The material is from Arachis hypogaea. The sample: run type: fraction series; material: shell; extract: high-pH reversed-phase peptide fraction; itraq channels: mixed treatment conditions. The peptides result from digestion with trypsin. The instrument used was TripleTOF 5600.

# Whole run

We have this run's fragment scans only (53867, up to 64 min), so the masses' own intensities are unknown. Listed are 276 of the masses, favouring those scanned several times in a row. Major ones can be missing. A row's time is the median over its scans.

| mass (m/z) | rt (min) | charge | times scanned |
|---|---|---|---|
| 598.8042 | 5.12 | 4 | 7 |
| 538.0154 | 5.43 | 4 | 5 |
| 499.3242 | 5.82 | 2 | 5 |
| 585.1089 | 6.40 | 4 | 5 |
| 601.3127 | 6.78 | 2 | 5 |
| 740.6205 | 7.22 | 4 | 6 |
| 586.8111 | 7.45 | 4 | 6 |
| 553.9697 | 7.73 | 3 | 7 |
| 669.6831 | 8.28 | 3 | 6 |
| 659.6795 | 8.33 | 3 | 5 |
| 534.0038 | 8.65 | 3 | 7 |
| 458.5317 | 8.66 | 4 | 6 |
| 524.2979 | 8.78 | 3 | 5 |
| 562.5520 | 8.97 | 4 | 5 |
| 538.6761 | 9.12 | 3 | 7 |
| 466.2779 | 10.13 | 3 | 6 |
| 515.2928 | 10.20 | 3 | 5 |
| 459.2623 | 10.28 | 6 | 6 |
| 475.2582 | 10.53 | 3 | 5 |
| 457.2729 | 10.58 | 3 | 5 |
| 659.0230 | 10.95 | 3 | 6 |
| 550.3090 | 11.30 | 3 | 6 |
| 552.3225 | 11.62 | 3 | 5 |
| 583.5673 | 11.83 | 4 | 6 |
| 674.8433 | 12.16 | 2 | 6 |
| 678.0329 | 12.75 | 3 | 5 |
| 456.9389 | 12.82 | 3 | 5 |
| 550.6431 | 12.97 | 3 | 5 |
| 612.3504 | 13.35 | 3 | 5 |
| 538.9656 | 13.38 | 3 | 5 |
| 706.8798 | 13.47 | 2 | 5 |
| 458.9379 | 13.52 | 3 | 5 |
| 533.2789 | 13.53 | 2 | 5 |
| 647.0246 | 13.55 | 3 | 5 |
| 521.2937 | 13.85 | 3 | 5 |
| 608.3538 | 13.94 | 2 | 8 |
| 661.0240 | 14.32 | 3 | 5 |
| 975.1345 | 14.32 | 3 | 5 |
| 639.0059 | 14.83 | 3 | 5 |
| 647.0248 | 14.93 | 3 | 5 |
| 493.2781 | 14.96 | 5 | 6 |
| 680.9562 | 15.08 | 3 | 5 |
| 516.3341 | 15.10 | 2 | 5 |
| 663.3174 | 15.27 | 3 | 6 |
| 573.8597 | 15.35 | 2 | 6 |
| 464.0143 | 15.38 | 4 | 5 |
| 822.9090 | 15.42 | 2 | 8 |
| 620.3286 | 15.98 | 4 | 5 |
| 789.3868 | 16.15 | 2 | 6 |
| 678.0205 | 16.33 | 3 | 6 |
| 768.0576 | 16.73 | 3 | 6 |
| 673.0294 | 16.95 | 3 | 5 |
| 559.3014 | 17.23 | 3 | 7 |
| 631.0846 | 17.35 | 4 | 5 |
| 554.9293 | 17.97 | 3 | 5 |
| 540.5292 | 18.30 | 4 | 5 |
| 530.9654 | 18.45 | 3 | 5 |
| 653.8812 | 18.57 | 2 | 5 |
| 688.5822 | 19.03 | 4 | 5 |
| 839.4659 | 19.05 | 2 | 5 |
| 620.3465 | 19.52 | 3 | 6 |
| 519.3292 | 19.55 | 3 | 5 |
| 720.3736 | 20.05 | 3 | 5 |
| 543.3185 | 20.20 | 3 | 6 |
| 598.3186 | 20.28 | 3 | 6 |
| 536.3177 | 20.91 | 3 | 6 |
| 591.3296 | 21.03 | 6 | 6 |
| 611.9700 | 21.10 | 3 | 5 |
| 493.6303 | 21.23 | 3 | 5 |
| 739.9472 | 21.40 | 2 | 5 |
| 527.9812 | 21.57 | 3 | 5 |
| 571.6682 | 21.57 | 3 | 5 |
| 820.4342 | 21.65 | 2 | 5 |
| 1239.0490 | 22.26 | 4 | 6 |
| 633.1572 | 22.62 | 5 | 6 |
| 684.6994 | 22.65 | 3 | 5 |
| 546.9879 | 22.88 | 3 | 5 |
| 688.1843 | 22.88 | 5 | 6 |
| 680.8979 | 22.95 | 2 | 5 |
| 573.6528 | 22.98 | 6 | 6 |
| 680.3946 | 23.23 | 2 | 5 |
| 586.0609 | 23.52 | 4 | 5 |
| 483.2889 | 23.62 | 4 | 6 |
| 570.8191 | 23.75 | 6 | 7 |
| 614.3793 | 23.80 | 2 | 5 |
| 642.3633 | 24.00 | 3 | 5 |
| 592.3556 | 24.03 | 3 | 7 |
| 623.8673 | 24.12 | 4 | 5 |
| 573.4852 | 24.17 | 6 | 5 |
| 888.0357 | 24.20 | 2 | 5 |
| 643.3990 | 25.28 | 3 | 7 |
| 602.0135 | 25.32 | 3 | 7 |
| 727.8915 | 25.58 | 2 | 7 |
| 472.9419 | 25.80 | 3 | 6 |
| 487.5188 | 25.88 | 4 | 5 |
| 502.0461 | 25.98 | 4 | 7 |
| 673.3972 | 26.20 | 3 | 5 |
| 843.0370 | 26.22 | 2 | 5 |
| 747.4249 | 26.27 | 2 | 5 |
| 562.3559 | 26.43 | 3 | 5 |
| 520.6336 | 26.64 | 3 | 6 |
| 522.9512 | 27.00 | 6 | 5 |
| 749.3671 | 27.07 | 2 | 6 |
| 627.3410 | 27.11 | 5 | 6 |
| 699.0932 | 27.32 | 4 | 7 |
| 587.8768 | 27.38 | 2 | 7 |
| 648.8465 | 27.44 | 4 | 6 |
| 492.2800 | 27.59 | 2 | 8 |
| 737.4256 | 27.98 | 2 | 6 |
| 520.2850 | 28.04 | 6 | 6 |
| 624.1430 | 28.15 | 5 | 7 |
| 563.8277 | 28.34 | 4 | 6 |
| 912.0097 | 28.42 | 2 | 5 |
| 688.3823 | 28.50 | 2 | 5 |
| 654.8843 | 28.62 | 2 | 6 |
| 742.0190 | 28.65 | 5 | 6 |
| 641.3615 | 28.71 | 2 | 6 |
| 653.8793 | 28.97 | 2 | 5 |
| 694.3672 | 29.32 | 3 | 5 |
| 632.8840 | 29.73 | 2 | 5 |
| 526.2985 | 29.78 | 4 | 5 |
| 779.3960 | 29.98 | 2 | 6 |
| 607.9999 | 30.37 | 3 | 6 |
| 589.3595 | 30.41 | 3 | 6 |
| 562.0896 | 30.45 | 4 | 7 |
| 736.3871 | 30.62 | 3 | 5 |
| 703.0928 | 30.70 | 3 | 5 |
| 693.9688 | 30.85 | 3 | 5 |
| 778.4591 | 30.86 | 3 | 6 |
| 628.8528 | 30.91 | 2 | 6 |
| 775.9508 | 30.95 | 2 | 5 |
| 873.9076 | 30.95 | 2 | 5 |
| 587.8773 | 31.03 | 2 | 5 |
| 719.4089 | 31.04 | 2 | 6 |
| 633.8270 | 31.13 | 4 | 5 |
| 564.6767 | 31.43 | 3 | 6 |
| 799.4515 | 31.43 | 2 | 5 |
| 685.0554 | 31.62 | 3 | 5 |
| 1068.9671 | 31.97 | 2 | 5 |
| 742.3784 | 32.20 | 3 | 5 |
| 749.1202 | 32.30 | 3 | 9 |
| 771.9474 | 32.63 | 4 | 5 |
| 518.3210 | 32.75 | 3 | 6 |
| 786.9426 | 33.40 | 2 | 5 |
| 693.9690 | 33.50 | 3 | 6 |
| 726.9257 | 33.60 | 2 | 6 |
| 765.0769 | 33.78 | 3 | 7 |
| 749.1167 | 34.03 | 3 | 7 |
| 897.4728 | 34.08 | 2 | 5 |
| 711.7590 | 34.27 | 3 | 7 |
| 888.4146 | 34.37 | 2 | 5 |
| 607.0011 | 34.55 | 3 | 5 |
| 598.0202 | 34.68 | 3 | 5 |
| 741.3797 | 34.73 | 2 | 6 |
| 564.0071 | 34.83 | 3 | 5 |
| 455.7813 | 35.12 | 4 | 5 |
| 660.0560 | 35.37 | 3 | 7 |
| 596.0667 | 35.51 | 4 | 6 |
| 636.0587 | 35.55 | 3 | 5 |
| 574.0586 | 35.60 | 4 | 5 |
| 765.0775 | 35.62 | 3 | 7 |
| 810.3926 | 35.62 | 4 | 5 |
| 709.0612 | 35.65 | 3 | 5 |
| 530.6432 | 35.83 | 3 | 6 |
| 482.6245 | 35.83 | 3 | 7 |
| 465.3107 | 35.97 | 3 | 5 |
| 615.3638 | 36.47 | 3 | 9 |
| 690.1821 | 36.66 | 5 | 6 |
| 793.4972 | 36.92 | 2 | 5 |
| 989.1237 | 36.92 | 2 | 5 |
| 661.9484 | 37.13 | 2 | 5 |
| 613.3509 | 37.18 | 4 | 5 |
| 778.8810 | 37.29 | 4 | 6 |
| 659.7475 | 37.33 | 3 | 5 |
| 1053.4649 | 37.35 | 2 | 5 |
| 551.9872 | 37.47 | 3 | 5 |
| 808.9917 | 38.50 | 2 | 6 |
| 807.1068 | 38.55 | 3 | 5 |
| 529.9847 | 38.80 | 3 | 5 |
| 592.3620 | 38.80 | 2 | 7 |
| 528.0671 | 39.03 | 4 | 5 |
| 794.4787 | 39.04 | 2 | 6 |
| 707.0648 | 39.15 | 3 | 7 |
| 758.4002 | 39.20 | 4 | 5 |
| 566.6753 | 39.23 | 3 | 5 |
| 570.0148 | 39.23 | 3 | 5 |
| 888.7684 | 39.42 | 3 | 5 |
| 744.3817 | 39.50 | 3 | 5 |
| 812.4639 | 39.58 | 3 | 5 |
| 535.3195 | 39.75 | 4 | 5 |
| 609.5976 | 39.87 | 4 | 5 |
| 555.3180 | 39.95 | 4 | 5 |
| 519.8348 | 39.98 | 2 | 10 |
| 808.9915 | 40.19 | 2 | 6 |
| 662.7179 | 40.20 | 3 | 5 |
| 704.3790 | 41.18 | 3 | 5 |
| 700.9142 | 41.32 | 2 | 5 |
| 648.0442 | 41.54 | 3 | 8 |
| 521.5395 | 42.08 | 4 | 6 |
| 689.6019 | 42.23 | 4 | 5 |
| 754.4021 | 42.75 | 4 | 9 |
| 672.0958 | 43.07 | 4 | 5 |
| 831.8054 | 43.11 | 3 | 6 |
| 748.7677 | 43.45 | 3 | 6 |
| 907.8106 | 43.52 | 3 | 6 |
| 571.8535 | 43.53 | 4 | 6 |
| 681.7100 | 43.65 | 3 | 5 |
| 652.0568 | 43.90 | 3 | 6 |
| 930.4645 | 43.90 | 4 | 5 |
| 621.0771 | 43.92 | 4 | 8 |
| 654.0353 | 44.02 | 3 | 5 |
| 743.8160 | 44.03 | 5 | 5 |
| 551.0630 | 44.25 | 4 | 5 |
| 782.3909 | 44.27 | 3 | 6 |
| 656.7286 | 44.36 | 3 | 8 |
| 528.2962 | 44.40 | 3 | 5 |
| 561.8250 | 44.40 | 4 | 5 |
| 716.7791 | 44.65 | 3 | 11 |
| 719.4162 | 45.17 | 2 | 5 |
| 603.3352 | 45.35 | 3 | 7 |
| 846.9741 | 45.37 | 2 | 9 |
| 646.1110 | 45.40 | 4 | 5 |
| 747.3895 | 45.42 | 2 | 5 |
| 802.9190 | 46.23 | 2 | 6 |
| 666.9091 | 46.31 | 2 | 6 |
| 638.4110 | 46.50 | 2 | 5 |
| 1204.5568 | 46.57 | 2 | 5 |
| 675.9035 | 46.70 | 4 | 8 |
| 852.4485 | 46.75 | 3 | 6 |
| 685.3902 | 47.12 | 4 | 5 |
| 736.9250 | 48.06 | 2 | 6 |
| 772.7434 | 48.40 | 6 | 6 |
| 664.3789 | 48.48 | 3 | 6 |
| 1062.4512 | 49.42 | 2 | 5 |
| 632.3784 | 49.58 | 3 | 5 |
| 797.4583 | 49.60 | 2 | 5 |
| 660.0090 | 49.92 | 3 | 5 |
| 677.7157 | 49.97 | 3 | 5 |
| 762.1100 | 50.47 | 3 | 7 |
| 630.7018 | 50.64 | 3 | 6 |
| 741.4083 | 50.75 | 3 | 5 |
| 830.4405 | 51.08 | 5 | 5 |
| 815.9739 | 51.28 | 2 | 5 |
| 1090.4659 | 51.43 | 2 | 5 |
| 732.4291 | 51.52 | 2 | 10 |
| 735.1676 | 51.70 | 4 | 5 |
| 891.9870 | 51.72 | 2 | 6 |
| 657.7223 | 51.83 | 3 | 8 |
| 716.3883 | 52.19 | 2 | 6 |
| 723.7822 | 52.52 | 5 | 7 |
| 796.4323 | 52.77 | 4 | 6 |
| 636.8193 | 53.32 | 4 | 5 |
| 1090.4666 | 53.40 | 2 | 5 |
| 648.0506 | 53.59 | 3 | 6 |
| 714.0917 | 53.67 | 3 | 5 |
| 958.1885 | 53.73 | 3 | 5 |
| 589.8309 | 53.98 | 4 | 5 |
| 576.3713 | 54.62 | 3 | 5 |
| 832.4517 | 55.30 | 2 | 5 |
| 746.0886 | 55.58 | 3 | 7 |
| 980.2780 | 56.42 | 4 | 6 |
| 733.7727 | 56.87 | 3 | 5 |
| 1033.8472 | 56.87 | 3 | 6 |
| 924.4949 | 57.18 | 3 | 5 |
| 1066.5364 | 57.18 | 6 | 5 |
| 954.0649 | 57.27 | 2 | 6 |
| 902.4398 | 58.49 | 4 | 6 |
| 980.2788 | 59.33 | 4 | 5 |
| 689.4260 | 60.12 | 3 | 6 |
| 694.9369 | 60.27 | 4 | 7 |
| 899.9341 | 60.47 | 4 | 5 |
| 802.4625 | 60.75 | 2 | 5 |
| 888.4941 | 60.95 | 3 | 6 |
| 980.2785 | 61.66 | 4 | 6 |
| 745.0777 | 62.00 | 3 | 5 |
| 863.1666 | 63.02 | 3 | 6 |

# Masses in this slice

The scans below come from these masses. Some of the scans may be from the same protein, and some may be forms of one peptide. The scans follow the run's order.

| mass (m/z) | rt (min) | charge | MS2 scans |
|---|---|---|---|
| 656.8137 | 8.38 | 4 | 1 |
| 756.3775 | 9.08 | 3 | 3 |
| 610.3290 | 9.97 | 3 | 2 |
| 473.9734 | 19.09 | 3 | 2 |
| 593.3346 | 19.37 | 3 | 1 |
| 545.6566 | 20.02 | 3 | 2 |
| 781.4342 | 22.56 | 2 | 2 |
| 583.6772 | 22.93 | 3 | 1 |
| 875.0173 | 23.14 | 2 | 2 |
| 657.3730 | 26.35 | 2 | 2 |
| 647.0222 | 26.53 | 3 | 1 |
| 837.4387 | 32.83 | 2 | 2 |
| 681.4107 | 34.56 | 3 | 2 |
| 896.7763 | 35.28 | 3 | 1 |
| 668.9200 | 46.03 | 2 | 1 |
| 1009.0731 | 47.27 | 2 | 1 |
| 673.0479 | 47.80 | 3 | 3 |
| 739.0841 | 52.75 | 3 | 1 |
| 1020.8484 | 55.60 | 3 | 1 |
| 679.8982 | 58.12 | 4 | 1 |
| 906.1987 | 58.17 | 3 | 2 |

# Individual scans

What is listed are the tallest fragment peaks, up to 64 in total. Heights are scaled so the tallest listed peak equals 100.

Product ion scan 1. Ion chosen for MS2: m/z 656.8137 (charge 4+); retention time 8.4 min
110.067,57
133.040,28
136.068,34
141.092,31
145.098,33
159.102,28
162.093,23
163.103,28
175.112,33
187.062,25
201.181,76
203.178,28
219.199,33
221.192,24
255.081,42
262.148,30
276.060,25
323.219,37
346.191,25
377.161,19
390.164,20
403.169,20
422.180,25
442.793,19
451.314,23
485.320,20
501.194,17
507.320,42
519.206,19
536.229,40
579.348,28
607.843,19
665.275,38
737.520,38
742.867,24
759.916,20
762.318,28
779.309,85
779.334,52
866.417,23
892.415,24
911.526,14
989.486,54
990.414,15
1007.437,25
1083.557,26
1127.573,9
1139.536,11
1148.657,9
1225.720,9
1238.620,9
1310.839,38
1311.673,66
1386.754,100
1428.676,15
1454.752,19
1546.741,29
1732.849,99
Likeliest peptide: (+304.21)-K(+304.21)FESGGGDC(+57.02)ADLNENC(+57.02)SR
Chance of being right: 99%
Source protein: procollagen-proline 4-dioxygenase (Ahy_B10g105400, A0A444X821)
Fragment assignments: y(2) at 262.148, y(3) at 422.180, y(4) at 536.229, y(5) at 665.275, y(6) at 779.309, y(6)(2+) at 390.164, y(7) at 892.415, y(8) at 1007.437, b(1) at 737.520, b(2)(2+) at 442.793, b(3)(2+) at 507.320, b(5)(2+) at 579.348, b(6)(2+) at 607.843, b(8) at 1386.754, b(11) at 1732.849, y(4)-NH3 at 519.206, y(8)-NH3 at 990.414

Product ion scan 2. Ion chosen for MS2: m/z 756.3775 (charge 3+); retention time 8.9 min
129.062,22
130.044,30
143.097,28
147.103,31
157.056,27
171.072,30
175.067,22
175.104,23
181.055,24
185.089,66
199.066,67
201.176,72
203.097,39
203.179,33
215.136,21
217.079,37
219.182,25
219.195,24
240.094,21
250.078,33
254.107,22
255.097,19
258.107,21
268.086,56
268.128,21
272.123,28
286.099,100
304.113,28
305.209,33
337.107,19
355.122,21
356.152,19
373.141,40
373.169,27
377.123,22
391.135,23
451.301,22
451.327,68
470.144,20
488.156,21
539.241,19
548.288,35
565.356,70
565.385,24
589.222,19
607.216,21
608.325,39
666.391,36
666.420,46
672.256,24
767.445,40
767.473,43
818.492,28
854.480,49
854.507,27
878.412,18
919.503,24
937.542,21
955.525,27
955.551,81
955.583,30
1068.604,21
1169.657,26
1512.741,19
Likeliest peptide: (+42.01)-SSSSDTTTTSTTLTSTTNK(+304.21)
Chance of being right: 99%
Source protein: Calcineurin-like phosphoesterase domain-containing protein (Ahy_A02g005594, A0A445E7C4)
Fragment assignments: y(2) at 565.356, y(3) at 666.391, y(4) at 767.445, y(5) at 854.480, y(6) at 955.525, y(7) at 1068.604, y(8) at 1169.657, b(2) at 217.079, b(3) at 304.113, b(4) at 391.135, b(6) at 607.216, b(2)-H2O at 199.066, b(3)-H2O at 286.099, b(5)-H2O at 488.156, tag ion at 305.209

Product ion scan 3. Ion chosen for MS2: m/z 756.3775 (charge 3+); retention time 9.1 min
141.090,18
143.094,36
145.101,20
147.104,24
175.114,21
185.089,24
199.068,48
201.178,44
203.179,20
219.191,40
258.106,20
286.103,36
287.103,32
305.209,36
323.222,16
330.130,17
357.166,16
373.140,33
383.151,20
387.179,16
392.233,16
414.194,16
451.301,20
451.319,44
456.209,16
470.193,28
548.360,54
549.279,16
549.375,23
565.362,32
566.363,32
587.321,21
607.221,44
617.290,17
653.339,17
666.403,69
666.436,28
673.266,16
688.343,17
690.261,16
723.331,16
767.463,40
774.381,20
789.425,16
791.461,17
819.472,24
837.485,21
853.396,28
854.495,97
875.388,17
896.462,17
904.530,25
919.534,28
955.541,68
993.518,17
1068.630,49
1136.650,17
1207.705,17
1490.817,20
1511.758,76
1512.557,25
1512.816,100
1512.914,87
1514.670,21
The same precursor as scan 2 and at about the same time. Shared peaks include that scan's b(6), y(2), y(3), y(4), y(5) and y(6).
Likeliest peptide: (+42.01)-SSSSDTTTTSTTLTSTTNK(+304.21)
Chance of being right: 90%
Source protein: Calcineurin-like phosphoesterase domain-containing protein (Ahy_A02g005594, A0A445E7C4)
Fragment assignments: y(1) at 451.319, y(2) at 565.362, y(3) at 666.403, y(4) at 767.463, y(5) at 854.495, y(6) at 955.541, y(7) at 1068.630, b(6) at 607.221, b(2)-H2O at 199.068, b(3)-H2O at 286.103, b(4)-H2O at 373.140, b(7)-H2O at 690.261

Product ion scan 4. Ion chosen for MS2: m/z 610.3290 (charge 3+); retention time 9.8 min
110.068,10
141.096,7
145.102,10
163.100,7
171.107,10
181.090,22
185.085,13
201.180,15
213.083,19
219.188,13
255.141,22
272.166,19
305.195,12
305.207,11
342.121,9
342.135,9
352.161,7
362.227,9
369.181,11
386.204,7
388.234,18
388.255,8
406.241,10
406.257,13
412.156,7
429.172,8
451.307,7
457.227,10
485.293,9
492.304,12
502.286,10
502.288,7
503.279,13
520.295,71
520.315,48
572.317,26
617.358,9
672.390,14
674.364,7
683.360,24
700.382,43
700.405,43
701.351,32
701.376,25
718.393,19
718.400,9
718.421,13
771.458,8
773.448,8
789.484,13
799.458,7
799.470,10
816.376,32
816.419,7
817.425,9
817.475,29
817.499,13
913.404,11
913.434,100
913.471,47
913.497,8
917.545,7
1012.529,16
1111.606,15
Likeliest peptide: (+304.21)-TNPTVVPDESVNPR
Chance of being right: 99%
Source protein: Glycosyltransferase (Ahy_A03g016568, A0A445E3P5)
Fragment assignments: y(2) at 272.166, y(5) at 572.317, y(6) at 701.351, y(7) at 816.376, y(8) at 913.434, y(8)(2+) at 457.227, b(1) at 406.257, b(2) at 520.295, b(3) at 617.358, b(4) at 718.400, b(5) at 817.475, y(2)-NH3 at 255.141, y(3)-NH3 at 369.181, y(6)-H2O at 683.360, b(2)-H2O at 502.288, b(2)-NH3 at 503.279, b(4)-H2O at 700.382, b(4)-NH3 at 701.376, b(5)-H2O at 799.458, b(8)-NH3 at 1111.606, a(2) at 492.304

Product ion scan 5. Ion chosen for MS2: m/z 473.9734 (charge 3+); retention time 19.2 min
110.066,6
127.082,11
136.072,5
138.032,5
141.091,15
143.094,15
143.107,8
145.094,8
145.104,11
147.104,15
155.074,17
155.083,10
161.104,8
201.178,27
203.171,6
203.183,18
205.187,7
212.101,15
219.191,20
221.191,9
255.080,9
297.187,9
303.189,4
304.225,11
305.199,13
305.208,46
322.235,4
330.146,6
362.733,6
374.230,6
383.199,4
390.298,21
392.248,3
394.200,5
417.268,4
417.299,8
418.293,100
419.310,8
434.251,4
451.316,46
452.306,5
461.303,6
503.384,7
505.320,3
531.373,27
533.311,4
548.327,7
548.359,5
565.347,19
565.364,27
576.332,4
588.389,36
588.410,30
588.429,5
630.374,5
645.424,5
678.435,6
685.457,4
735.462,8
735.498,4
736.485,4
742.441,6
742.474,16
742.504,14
Likeliest peptide: (+304.21)-LLGPGLNK(+304.21)
Chance of being right: 90%
Source protein: 60S ribosomal protein L10a (Ahy_A02g007146, A0A445EBM0)
Fragment assignments: y(1) at 451.316, y(2) at 565.364, y(3) at 678.435, y(4) at 735.462, y(6)(3+) at 297.187, b(1) at 418.293, b(2) at 531.373, b(3) at 588.410, b(4) at 685.457, b(5) at 742.474, y(2)-NH3 at 548.327, a(1) at 390.298, a(2) at 503.384, internal GPG at 212.101

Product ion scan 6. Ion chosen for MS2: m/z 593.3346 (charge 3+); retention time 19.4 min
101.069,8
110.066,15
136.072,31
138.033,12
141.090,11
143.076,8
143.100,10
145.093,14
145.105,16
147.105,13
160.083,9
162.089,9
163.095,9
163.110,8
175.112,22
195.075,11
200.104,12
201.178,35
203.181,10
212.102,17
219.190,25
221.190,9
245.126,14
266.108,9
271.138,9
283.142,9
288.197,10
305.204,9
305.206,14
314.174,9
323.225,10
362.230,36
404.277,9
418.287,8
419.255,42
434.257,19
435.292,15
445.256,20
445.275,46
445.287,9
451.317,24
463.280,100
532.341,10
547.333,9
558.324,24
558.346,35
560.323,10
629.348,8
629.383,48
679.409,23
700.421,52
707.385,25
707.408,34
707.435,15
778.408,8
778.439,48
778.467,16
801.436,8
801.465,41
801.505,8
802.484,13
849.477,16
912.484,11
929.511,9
Likeliest peptide: (+304.21)-GTPFAAQTAAGNVIR
Chance of being right: 99%
Source protein: Small ribosomal subunit protein uS11c (rps11, A0A191UJA8)
Fragment assignments: y(5) at 558.346, y(6) at 629.383, y(7) at 700.421, y(8) at 801.465, y(9) at 929.511, b(1) at 362.230, b(2) at 463.280, b(4) at 707.408, b(5) at 778.439, b(6) at 849.477, y(9)-NH3 at 912.484, b(2)-H2O at 445.275, a(2) at 435.292, a(3) at 532.341, a(4) at 679.409, internal AQ at 200.104

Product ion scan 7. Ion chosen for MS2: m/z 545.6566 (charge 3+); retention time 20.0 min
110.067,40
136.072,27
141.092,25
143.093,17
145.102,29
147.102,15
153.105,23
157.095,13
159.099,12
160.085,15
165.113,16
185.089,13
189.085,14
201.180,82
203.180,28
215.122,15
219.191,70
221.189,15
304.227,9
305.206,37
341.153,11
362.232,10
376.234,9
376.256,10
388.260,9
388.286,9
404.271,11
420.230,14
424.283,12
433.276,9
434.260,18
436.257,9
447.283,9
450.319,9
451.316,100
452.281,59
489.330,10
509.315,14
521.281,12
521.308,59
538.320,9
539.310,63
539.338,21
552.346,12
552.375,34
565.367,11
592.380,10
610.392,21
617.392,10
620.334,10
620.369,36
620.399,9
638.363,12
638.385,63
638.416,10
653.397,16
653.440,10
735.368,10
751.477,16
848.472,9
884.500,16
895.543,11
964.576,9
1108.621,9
Likeliest peptide: (+304.21)-FSVISGSTTK(+304.21)
Chance of being right: 99%
Source protein: Translocon-associated protein subunit beta (Ahy_A06g029562, A0A445CTT8)
Fragment assignments: y(1) at 451.316, y(2) at 552.375, y(6) at 884.500, b(1) at 452.281, b(2) at 539.310, b(3) at 638.385, b(4) at 751.477, b(2)-H2O at 521.308, b(3)-H2O at 620.369, a(1) at 424.283, a(3) at 610.392

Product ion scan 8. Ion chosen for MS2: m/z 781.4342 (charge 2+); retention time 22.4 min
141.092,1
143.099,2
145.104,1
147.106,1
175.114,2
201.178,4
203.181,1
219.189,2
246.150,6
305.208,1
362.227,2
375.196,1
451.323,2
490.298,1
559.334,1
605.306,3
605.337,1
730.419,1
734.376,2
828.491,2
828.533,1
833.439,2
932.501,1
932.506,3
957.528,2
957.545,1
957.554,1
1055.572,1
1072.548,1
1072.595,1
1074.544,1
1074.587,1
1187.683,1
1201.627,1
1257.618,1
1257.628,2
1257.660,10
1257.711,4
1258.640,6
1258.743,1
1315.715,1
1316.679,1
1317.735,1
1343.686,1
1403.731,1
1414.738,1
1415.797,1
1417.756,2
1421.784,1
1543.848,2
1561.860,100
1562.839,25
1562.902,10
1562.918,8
Likeliest peptide: (+304.21)-GQDEVVAAIEAR
Chance of being right: 90%
Source protein: procollagen-proline 4-dioxygenase (Ahy_B10g105400, A0A444X821)
Fragment assignments: y(3) at 375.196, y(8) at 828.491, y(9) at 957.528, y(10) at 1072.548, b(1) at 362.227, b(2) at 490.298, b(4) at 734.376, b(5) at 833.439, b(6) at 932.501, b(8) at 1074.587, b(10) at 1316.679

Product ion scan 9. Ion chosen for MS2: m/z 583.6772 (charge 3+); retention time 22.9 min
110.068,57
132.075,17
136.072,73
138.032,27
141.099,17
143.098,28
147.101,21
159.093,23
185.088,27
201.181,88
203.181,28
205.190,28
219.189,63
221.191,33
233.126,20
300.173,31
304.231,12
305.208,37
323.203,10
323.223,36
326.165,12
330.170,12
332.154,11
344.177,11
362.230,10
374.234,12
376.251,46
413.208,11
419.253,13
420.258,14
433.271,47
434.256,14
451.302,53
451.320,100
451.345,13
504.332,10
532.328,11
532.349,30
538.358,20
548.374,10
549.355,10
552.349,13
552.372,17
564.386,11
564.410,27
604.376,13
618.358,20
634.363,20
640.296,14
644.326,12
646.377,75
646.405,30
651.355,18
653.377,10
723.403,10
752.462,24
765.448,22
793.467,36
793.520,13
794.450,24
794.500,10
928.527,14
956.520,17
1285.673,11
Likeliest peptide: (+304.21)-AGVNFYTQIK(+304.21)
Chance of being right: 99%
Source protein: methylmalonate-semialdehyde dehydrogenase (CoA acylating) (Ahy_B03g063331, A0A444ZX37)
Fragment assignments: y(1) at 451.320, y(2) at 564.410, y(4) at 793.520, b(1) at 376.251, b(2) at 433.271, b(3) at 532.349, b(4) at 646.377, b(5) at 793.467, b(6) at 956.520, a(6) at 928.527

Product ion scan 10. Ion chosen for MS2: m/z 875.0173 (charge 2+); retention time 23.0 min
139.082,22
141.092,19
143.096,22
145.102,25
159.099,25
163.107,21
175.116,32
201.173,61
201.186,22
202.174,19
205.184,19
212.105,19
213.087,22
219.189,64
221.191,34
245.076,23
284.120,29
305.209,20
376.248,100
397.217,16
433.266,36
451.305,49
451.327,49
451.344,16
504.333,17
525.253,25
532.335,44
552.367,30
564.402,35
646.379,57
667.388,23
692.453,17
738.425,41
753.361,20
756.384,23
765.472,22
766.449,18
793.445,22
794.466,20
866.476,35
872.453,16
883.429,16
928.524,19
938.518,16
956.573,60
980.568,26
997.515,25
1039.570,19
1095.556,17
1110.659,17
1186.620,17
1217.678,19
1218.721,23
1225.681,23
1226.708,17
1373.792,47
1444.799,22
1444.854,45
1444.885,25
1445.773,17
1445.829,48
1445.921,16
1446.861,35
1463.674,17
Same neutral mass as scan 9, at another charge and at about the same time. The peaks in common include that scan's b(1), b(2), b(4), y(1) and y(2).
Likeliest peptide: (+304.21)-AGVNFYTQIK(+304.21)
Chance of being right: 99%
Source protein: methylmalonate-semialdehyde dehydrogenase (CoA acylating) (Ahy_B03g063331, A0A444ZX37)
Fragment assignments: y(1) at 451.327, y(2) at 564.402, y(3) at 692.453, y(5) at 956.573, y(7) at 1217.678, y(9) at 1373.792, b(1) at 376.248, b(2) at 433.266, b(3) at 532.335, b(4) at 646.379, b(5) at 793.445, b(6)-H2O at 938.518, b(7)-H2O at 1039.570, tag ion at 305.209

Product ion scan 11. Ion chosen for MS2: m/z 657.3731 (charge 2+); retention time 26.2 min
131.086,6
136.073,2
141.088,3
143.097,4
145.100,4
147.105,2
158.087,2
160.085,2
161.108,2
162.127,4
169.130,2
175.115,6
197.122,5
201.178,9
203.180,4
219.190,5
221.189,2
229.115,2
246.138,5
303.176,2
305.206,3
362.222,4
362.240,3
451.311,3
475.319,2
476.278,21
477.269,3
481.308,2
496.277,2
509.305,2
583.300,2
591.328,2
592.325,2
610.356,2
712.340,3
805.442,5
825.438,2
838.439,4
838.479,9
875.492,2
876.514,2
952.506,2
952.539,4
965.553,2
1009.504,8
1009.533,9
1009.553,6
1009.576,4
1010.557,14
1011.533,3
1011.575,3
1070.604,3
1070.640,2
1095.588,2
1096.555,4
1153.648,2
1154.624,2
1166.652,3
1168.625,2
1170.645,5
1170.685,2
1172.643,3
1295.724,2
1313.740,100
Likeliest peptide: (+304.21)-GFTLDLTSR
Chance of being right: 90%
Source protein: phosphoribosylformylglycinamidine synthase (Ahy_A08g040231, A0A445BYL8)
Fragment assignments: y(4) at 476.278, y(7) at 805.442, y(8) at 952.506, b(1) at 362.240, b(2) at 509.305, b(3) at 610.356, a(2) at 481.308, precursor at 1313.740

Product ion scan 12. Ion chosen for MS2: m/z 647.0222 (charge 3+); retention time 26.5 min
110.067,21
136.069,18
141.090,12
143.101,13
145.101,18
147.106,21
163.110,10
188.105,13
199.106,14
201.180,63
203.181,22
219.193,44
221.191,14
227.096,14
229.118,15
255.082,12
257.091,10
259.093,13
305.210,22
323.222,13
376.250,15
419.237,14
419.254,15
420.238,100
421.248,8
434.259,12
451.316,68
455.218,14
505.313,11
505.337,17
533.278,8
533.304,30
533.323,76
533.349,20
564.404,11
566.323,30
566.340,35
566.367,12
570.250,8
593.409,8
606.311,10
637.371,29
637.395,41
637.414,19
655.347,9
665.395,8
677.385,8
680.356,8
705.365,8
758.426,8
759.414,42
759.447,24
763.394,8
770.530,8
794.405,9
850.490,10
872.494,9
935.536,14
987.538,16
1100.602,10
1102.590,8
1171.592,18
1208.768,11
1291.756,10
Likeliest peptide: (+304.21)-DLPELDDSIADK(+304.21)
Chance of being right: 99%
Source protein: peptidylprolyl isomerase (Ahy_B07g088718, A0A444YFA4)
Fragment assignments: y(1) at 451.316, y(2) at 566.340, y(3) at 637.371, y(5)(2+) at 419.254, y(9)(2+) at 655.347, b(1) at 420.238, b(2) at 533.323, b(4) at 759.414, b(5) at 872.494, b(6) at 987.538, b(8)-H2O at 1171.592, a(2) at 505.337, tag ion at 305.210

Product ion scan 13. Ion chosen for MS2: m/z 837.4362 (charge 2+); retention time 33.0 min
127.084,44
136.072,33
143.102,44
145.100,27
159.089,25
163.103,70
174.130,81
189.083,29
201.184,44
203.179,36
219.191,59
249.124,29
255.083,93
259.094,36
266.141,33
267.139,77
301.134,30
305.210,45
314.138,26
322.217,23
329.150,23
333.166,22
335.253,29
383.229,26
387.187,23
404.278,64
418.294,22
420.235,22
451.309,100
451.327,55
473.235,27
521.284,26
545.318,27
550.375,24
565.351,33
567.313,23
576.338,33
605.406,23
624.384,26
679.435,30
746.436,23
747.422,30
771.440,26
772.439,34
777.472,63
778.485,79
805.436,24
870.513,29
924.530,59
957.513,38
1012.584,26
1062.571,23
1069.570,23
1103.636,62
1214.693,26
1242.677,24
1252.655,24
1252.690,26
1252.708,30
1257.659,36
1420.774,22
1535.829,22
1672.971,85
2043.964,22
Likeliest peptide: not identified

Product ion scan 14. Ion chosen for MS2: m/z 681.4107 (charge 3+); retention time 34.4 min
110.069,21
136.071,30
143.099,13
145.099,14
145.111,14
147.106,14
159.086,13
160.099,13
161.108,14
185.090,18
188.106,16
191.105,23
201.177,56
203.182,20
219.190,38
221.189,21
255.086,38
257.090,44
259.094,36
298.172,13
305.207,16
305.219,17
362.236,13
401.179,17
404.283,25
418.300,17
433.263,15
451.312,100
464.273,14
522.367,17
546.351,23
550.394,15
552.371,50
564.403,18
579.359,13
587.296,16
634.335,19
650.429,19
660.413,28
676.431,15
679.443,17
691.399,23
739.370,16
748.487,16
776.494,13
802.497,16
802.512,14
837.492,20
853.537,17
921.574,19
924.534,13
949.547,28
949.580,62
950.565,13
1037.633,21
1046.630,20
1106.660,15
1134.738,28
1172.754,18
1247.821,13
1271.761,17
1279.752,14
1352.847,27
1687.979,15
Likeliest peptide: (+304.21)-QLYGASLLEIQAK(+304.21)
Chance of being right: 50%
Alternative assignments: (+304.21)-QRRGEDVVHPLK(+304.21) - 5%
The fragments do not clearly separate these candidates.
Source protein: peptidylprolyl isomerase (Ahy_B07g088718, A0A444YFA4), if the peptide is right
Fragment assignments, taking the likeliest candidate: y(1) at 451.312, b(1) at 433.263, b(2) at 546.351, b(5) at 837.492, b(3)-H2O at 691.399

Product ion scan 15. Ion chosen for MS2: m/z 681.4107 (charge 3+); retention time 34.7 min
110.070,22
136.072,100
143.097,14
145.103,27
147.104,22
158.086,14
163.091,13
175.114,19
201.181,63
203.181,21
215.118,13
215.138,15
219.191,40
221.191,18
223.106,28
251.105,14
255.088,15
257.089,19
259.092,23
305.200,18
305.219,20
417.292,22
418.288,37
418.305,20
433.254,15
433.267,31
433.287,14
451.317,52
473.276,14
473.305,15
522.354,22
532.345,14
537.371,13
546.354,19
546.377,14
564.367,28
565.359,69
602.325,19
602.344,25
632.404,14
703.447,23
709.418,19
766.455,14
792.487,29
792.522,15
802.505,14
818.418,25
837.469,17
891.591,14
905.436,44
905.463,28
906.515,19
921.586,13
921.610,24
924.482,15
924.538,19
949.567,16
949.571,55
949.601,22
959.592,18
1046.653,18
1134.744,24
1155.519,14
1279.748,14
Likeliest peptide: (+304.21)-QLYGASLLEIQAK(+304.21)
Chance of being right: 90%
Source protein: peptidylprolyl isomerase (Ahy_B07g088718, A0A444YFA4)
Fragment assignments: y(1) at 451.317, y(2) at 522.354, b(1) at 433.267, b(2) at 546.354, b(3) at 709.418, b(5) at 837.469, y(3)-H2O at 632.404

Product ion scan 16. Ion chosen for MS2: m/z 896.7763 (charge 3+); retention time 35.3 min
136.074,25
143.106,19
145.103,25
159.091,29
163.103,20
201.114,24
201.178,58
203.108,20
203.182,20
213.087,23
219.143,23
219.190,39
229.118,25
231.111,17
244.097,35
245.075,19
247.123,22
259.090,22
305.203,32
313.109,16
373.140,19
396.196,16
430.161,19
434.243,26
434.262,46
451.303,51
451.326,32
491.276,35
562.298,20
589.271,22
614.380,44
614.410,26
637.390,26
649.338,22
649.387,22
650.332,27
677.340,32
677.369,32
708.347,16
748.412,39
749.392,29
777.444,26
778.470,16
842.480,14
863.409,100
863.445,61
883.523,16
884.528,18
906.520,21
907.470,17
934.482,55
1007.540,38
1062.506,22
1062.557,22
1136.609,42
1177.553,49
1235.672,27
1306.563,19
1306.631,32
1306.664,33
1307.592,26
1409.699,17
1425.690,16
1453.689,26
Likeliest peptide: (+304.21)-EGWADAQDEFVETEYYK(+304.21)
Chance of being right: 99%
Source protein: Uncharacterized protein (Ahy_B05g079628, A0A444ZAD6)
Fragment assignments: y(1) at 451.326, y(2) at 614.380, y(3) at 777.444, y(5) at 1007.540, b(1) at 434.262, b(2) at 491.276, b(3) at 677.369, b(5) at 863.409, b(7) at 1062.506, b(8) at 1177.553, b(9) at 1306.563, Y immonium at 136.074, W immonium at 159.091

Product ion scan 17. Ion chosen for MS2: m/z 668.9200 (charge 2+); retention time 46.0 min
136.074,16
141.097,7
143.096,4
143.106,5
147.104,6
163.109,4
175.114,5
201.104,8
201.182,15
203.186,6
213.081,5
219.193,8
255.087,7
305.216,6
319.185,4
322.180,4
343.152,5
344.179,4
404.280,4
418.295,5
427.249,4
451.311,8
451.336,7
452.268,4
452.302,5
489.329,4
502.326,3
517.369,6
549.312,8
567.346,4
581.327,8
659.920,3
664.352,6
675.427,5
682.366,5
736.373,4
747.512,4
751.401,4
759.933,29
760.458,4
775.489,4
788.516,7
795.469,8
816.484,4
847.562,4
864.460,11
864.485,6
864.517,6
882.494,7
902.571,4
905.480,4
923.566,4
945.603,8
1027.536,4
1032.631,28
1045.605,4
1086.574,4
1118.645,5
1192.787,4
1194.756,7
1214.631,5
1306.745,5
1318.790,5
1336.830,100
Likeliest peptide: (+304.21)-SGILLNFIR
Chance of being right: 90%
Source protein: Small ribosomal subunit protein uS11c (rps11, A0A191UJA8)
Fragment assignments: y(4) at 549.312, y(6) at 775.489, y(8) at 945.603, b(4) at 675.427, b(5) at 788.516, b(6) at 902.571, precursor-H2O(2+) at 659.920, precursor at 1336.830, tag ion at 305.216

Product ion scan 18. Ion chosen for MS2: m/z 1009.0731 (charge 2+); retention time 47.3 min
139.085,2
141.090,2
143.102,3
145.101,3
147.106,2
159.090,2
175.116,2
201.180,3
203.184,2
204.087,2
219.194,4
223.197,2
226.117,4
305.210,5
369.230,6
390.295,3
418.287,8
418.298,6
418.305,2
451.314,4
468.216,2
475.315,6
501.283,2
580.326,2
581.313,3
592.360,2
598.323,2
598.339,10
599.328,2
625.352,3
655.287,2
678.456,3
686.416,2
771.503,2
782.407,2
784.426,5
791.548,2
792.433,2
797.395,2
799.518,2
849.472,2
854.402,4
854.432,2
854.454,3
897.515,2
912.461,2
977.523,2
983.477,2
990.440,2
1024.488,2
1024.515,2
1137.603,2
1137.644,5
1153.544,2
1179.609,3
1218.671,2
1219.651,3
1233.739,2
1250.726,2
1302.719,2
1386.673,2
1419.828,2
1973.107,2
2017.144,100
Likeliest peptide: (+304.21)-LGPGGISFSIWPPTQR
Chance of being right: 90%
Source protein: WPP domain-containing protein (Ahy_Scaffold7g108285, A0A444WNW6)
Fragment assignments: y(1) at 175.116, y(4) at 501.283, y(5) at 598.323, b(1) at 418.298, b(2) at 475.315, b(5) at 686.416, b(10) at 1233.739, y(5)-H2O at 580.326, y(5)-NH3 at 581.313, a(1) at 390.295, W immonium at 159.090

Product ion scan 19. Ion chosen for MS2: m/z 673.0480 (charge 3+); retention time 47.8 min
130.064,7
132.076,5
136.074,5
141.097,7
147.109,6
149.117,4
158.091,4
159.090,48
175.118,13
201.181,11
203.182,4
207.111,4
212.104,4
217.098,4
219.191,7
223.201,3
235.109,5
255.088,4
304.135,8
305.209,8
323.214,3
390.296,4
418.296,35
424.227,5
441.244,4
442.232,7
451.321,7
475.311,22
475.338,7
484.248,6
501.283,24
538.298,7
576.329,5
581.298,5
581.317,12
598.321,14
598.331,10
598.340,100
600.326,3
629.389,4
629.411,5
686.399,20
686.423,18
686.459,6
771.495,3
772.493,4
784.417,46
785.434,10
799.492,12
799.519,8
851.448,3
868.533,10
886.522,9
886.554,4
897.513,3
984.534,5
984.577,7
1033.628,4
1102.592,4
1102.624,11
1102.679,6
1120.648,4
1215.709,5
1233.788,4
Same neutral mass as scan 18, at another charge. The peaks in common include that scan's b(1), b(2), b(5), y(1), y(4) and y(5).
Likeliest peptide: (+304.21)-LGPGGISFSIWPPTQR
Chance of being right: 99%
Source protein: WPP domain-containing protein (Ahy_Scaffold7g108285, A0A444WNW6)
Fragment assignments: y(1) at 175.118, y(4) at 501.283, y(5) at 598.331, y(6) at 784.417, y(8) at 984.534, b(1) at 418.296, b(2) at 475.311, b(4) at 629.389, b(5) at 686.423, b(6) at 799.492, b(7) at 886.522, b(9) at 1120.648, y(1)-NH3 at 158.091, y(4)-NH3 at 484.248, y(5)-NH3 at 581.298, b(7)-H2O at 868.533, b(9)-H2O at 1102.624, b(10)-H2O at 1215.709, a(1) at 390.296, internal SF-CO at 207.111, internal GPG at 212.104, internal SF-H2O at 217.098, internal SF at 235.109, W immonium at 159.090

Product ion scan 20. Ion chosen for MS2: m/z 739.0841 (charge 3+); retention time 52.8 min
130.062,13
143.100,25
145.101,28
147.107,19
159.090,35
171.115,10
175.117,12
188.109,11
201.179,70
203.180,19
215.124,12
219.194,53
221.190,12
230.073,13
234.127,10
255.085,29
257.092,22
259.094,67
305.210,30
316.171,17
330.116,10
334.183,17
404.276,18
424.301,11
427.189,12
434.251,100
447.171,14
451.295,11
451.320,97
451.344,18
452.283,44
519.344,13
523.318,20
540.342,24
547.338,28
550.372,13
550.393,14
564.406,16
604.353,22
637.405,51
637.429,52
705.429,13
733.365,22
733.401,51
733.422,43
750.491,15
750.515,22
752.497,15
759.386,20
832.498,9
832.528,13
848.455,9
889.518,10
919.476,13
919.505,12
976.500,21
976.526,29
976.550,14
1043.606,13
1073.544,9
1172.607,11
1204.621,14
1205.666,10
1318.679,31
Likeliest peptide: (+304.21)-ELGEWGLDNFLSVK(+304.21)
Chance of being right: 99%
Source protein: aminobutyraldehyde dehydrogenase (Ahy_B05g076147, A0A444Z2N9)
Fragment assignments: y(1) at 451.320, y(2) at 550.393, y(3) at 637.429, y(4) at 750.491, b(1) at 434.251, b(2) at 547.338, b(3) at 604.353, b(4) at 733.401, b(5) at 919.476, b(6) at 976.500, b(8) at 1204.621, b(9) at 1318.679, a(2) at 519.344, W immonium at 159.090, tag ion at 305.210

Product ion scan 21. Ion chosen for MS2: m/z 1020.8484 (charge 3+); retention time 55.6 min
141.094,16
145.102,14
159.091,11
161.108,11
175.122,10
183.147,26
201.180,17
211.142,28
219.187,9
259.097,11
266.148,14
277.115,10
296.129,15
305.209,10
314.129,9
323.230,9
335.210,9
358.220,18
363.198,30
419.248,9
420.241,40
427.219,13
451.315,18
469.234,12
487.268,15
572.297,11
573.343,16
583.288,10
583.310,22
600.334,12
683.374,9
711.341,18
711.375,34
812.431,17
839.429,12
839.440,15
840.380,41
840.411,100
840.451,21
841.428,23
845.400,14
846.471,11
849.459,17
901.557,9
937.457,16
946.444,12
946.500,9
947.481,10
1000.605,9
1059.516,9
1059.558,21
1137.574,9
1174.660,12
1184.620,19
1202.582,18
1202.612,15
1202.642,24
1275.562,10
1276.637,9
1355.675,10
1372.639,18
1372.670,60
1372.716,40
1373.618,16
Likeliest peptide: (+304.21)-DYQEPPPAPLFEPSELTSWSFYR
Chance of being right: 99%
Source protein: Aquaporin (Ahy_B07g087877, A0A444YD85)
Fragment assignments: y(1) at 175.122, y(4) at 572.297, y(6) at 845.400, y(7) at 946.444, y(8) at 1059.516, y(11) at 1372.639, b(1) at 420.241, b(2) at 583.310, b(3) at 711.375, b(4) at 840.411, b(5) at 937.457, b(8) at 1202.612, b(8)-H2O at 1184.620, a(3) at 683.374, internal PSEL at 427.219, internal PPPAPL at 573.343, W immonium at 159.091

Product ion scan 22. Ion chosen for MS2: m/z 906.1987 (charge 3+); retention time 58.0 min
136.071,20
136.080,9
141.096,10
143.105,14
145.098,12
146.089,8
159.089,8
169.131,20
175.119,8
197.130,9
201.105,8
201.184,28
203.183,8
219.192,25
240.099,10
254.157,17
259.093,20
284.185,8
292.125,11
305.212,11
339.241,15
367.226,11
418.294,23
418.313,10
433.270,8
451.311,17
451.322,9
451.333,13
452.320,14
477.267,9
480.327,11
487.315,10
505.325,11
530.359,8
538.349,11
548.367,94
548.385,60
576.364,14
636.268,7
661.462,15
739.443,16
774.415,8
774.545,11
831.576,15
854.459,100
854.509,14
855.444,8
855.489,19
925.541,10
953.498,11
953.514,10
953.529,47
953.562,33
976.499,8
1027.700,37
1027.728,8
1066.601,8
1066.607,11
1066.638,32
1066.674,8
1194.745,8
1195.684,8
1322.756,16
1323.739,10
Likeliest peptide: (+304.21)-LSAYDVLQQYGFPVGLLPK(+304.21)
Chance of being right: 99%
Source protein: DUF538 family protein (Ahy_A02g005887, A0A445E869)
Fragment assignments: y(1) at 451.322, y(2) at 548.367, y(3) at 661.462, y(4) at 774.545, y(5) at 831.576, y(7) at 1027.700, b(1) at 418.294, b(2) at 505.325, b(3) at 576.364, b(4) at 739.443, b(5) at 854.459, b(6) at 953.529, b(7) at 1066.607, b(9) at 1322.756, y(2)-H2O at 530.359, b(2)-H2O at 487.315, a(6) at 925.541, tag ion at 305.212

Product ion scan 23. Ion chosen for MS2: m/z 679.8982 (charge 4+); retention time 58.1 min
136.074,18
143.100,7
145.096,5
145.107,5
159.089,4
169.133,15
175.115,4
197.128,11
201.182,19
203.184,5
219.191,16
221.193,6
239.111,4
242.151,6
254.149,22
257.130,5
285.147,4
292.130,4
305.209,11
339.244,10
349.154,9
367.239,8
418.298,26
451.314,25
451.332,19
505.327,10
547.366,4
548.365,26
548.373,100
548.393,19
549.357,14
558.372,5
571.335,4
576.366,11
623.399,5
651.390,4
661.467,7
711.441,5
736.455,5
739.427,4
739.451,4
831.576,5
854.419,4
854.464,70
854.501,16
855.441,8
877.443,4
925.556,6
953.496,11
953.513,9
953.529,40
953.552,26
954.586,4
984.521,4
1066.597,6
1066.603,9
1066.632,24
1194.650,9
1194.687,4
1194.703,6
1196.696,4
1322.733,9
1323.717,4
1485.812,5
Same neutral mass as scan 22, in a different charge state and at about the same time. Shared peaks include that scan's b(5), b(6), b(7), b(9), y(1), y(2), y(3) and y(5).
Likeliest peptide: (+304.21)-LSAYDVLQQYGFPVGLLPK(+304.21)
Chance of being right: 99%
Source protein: DUF538 family protein (Ahy_A02g005887, A0A445E869)
Fragment assignments: y(1) at 451.314, y(2) at 548.373, y(3) at 661.467, y(5) at 831.576, b(1) at 418.298, b(2) at 505.327, b(3) at 576.366, b(4) at 739.427, b(5) at 854.464, b(6) at 953.529, b(7) at 1066.603, b(8) at 1194.650, b(9) at 1322.733, b(10) at 1485.812, a(4) at 711.441, internal PV-CO at 169.133, internal PV at 197.128, internal LQ at 242.151, internal PVG at 254.149, internal QY at 292.130, internal QYG at 349.154, Y immonium at 136.074

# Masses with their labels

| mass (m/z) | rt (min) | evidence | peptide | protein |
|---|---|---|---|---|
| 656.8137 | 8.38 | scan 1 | (+304.21)-K(+304.21)FESGGGDC(+57.02)ADLNENC(+57.02)SR | procollagen-proline 4-dioxygenase (A0A444X821) |
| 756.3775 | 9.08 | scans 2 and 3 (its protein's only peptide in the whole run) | (+42.01)-SSSSDTTTTSTTLTSTTNK(+304.21) | Calcineurin-like phosphoesterase domain-containing protein (A0A445E7C4) (rests on one peptide) |
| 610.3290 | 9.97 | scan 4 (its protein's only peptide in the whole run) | (+304.21)-TNPTVVPDESVNPR | Glycosyltransferase (A0A445E3P5) (rests on one peptide) |
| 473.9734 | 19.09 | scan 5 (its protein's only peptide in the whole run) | (+304.21)-LLGPGLNK(+304.21) | 60S ribosomal protein L10a (A0A445EBM0) (rests on one peptide) |
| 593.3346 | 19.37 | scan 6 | (+304.21)-GTPFAAQTAAGNVIR | rps11 |
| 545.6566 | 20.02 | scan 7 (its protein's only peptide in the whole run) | (+304.21)-FSVISGSTTK(+304.21) | Translocon-associated protein subunit beta (A0A445CTT8) (rests on one peptide) |
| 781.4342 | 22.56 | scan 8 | (+304.21)-GQDEVVAAIEAR | procollagen-proline 4-dioxygenase (A0A444X821) |
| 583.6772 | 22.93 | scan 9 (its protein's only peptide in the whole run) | (+304.21)-AGVNFYTQIK(+304.21) | methylmalonate-semialdehyde dehydrogenase (CoA acylating) (A0A444ZX37) (rests on one peptide) |
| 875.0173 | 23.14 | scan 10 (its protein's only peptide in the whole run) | (+304.21)-AGVNFYTQIK(+304.21) | methylmalonate-semialdehyde dehydrogenase (CoA acylating) (A0A444ZX37) (rests on one peptide) |
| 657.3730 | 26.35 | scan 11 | (+304.21)-GFTLDLTSR | phosphoribosylformylglycinamidine synthase (A0A445BYL8) |
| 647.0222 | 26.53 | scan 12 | (+304.21)-DLPELDDSIADK(+304.21) | peptidylprolyl isomerase (A0A444YFA4) |
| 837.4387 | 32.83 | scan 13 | unassigned | - |
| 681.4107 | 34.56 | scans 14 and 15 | (+304.21)-QLYGASLLEIQAK(+304.21) | peptidylprolyl isomerase (A0A444YFA4) |
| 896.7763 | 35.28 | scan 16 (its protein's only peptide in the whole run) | (+304.21)-EGWADAQDEFVETEYYK(+304.21) | Uncharacterized protein (A0A444ZAD6) (rests on one peptide) |
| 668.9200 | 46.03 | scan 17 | (+304.21)-SGILLNFIR | rps11 |
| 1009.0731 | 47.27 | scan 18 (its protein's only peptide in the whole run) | (+304.21)-LGPGGISFSIWPPTQR | WPP domain-containing protein (A0A444WNW6) (rests on one peptide) |
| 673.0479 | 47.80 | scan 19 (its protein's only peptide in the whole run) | (+304.21)-LGPGGISFSIWPPTQR | WPP domain-containing protein (A0A444WNW6) (rests on one peptide) |
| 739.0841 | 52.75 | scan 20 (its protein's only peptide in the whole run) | (+304.21)-ELGEWGLDNFLSVK(+304.21) | aminobutyraldehyde dehydrogenase (A0A444Z2N9) (rests on one peptide) |
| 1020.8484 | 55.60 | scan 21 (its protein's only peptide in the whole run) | (+304.21)-DYQEPPPAPLFEPSELTSWSFYR | Aquaporin (A0A444YD85) (rests on one peptide) |
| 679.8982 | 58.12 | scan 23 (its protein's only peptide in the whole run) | (+304.21)-LSAYDVLQQYGFPVGLLPK(+304.21) | DUF538 family protein (A0A445E869) (rests on one peptide) |
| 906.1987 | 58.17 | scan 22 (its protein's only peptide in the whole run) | (+304.21)-LSAYDVLQQYGFPVGLLPK(+304.21) | DUF538 family protein (A0A445E869) (rests on one peptide) |

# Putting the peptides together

- Scans 1 and 8: 2 peptides of procollagen-proline 4-dioxygenase (Ahy_B10g105400, A0A444X821). These scans cover residues 119-130 and 308-325 of its 356 residues.
- Scans 6 and 17: 2 peptides of Small ribosomal subunit protein uS11c (rps11, A0A191UJA8). These scans cover residues 67-81 and 112-120 of its 138 residues.
- Scans 12 and 15: 2 peptides of peptidylprolyl isomerase (Ahy_B07g088718, A0A444YFA4). These scans cover residues 370-381 and 439-451 of its 556 residues. Scan 14 may belong here too.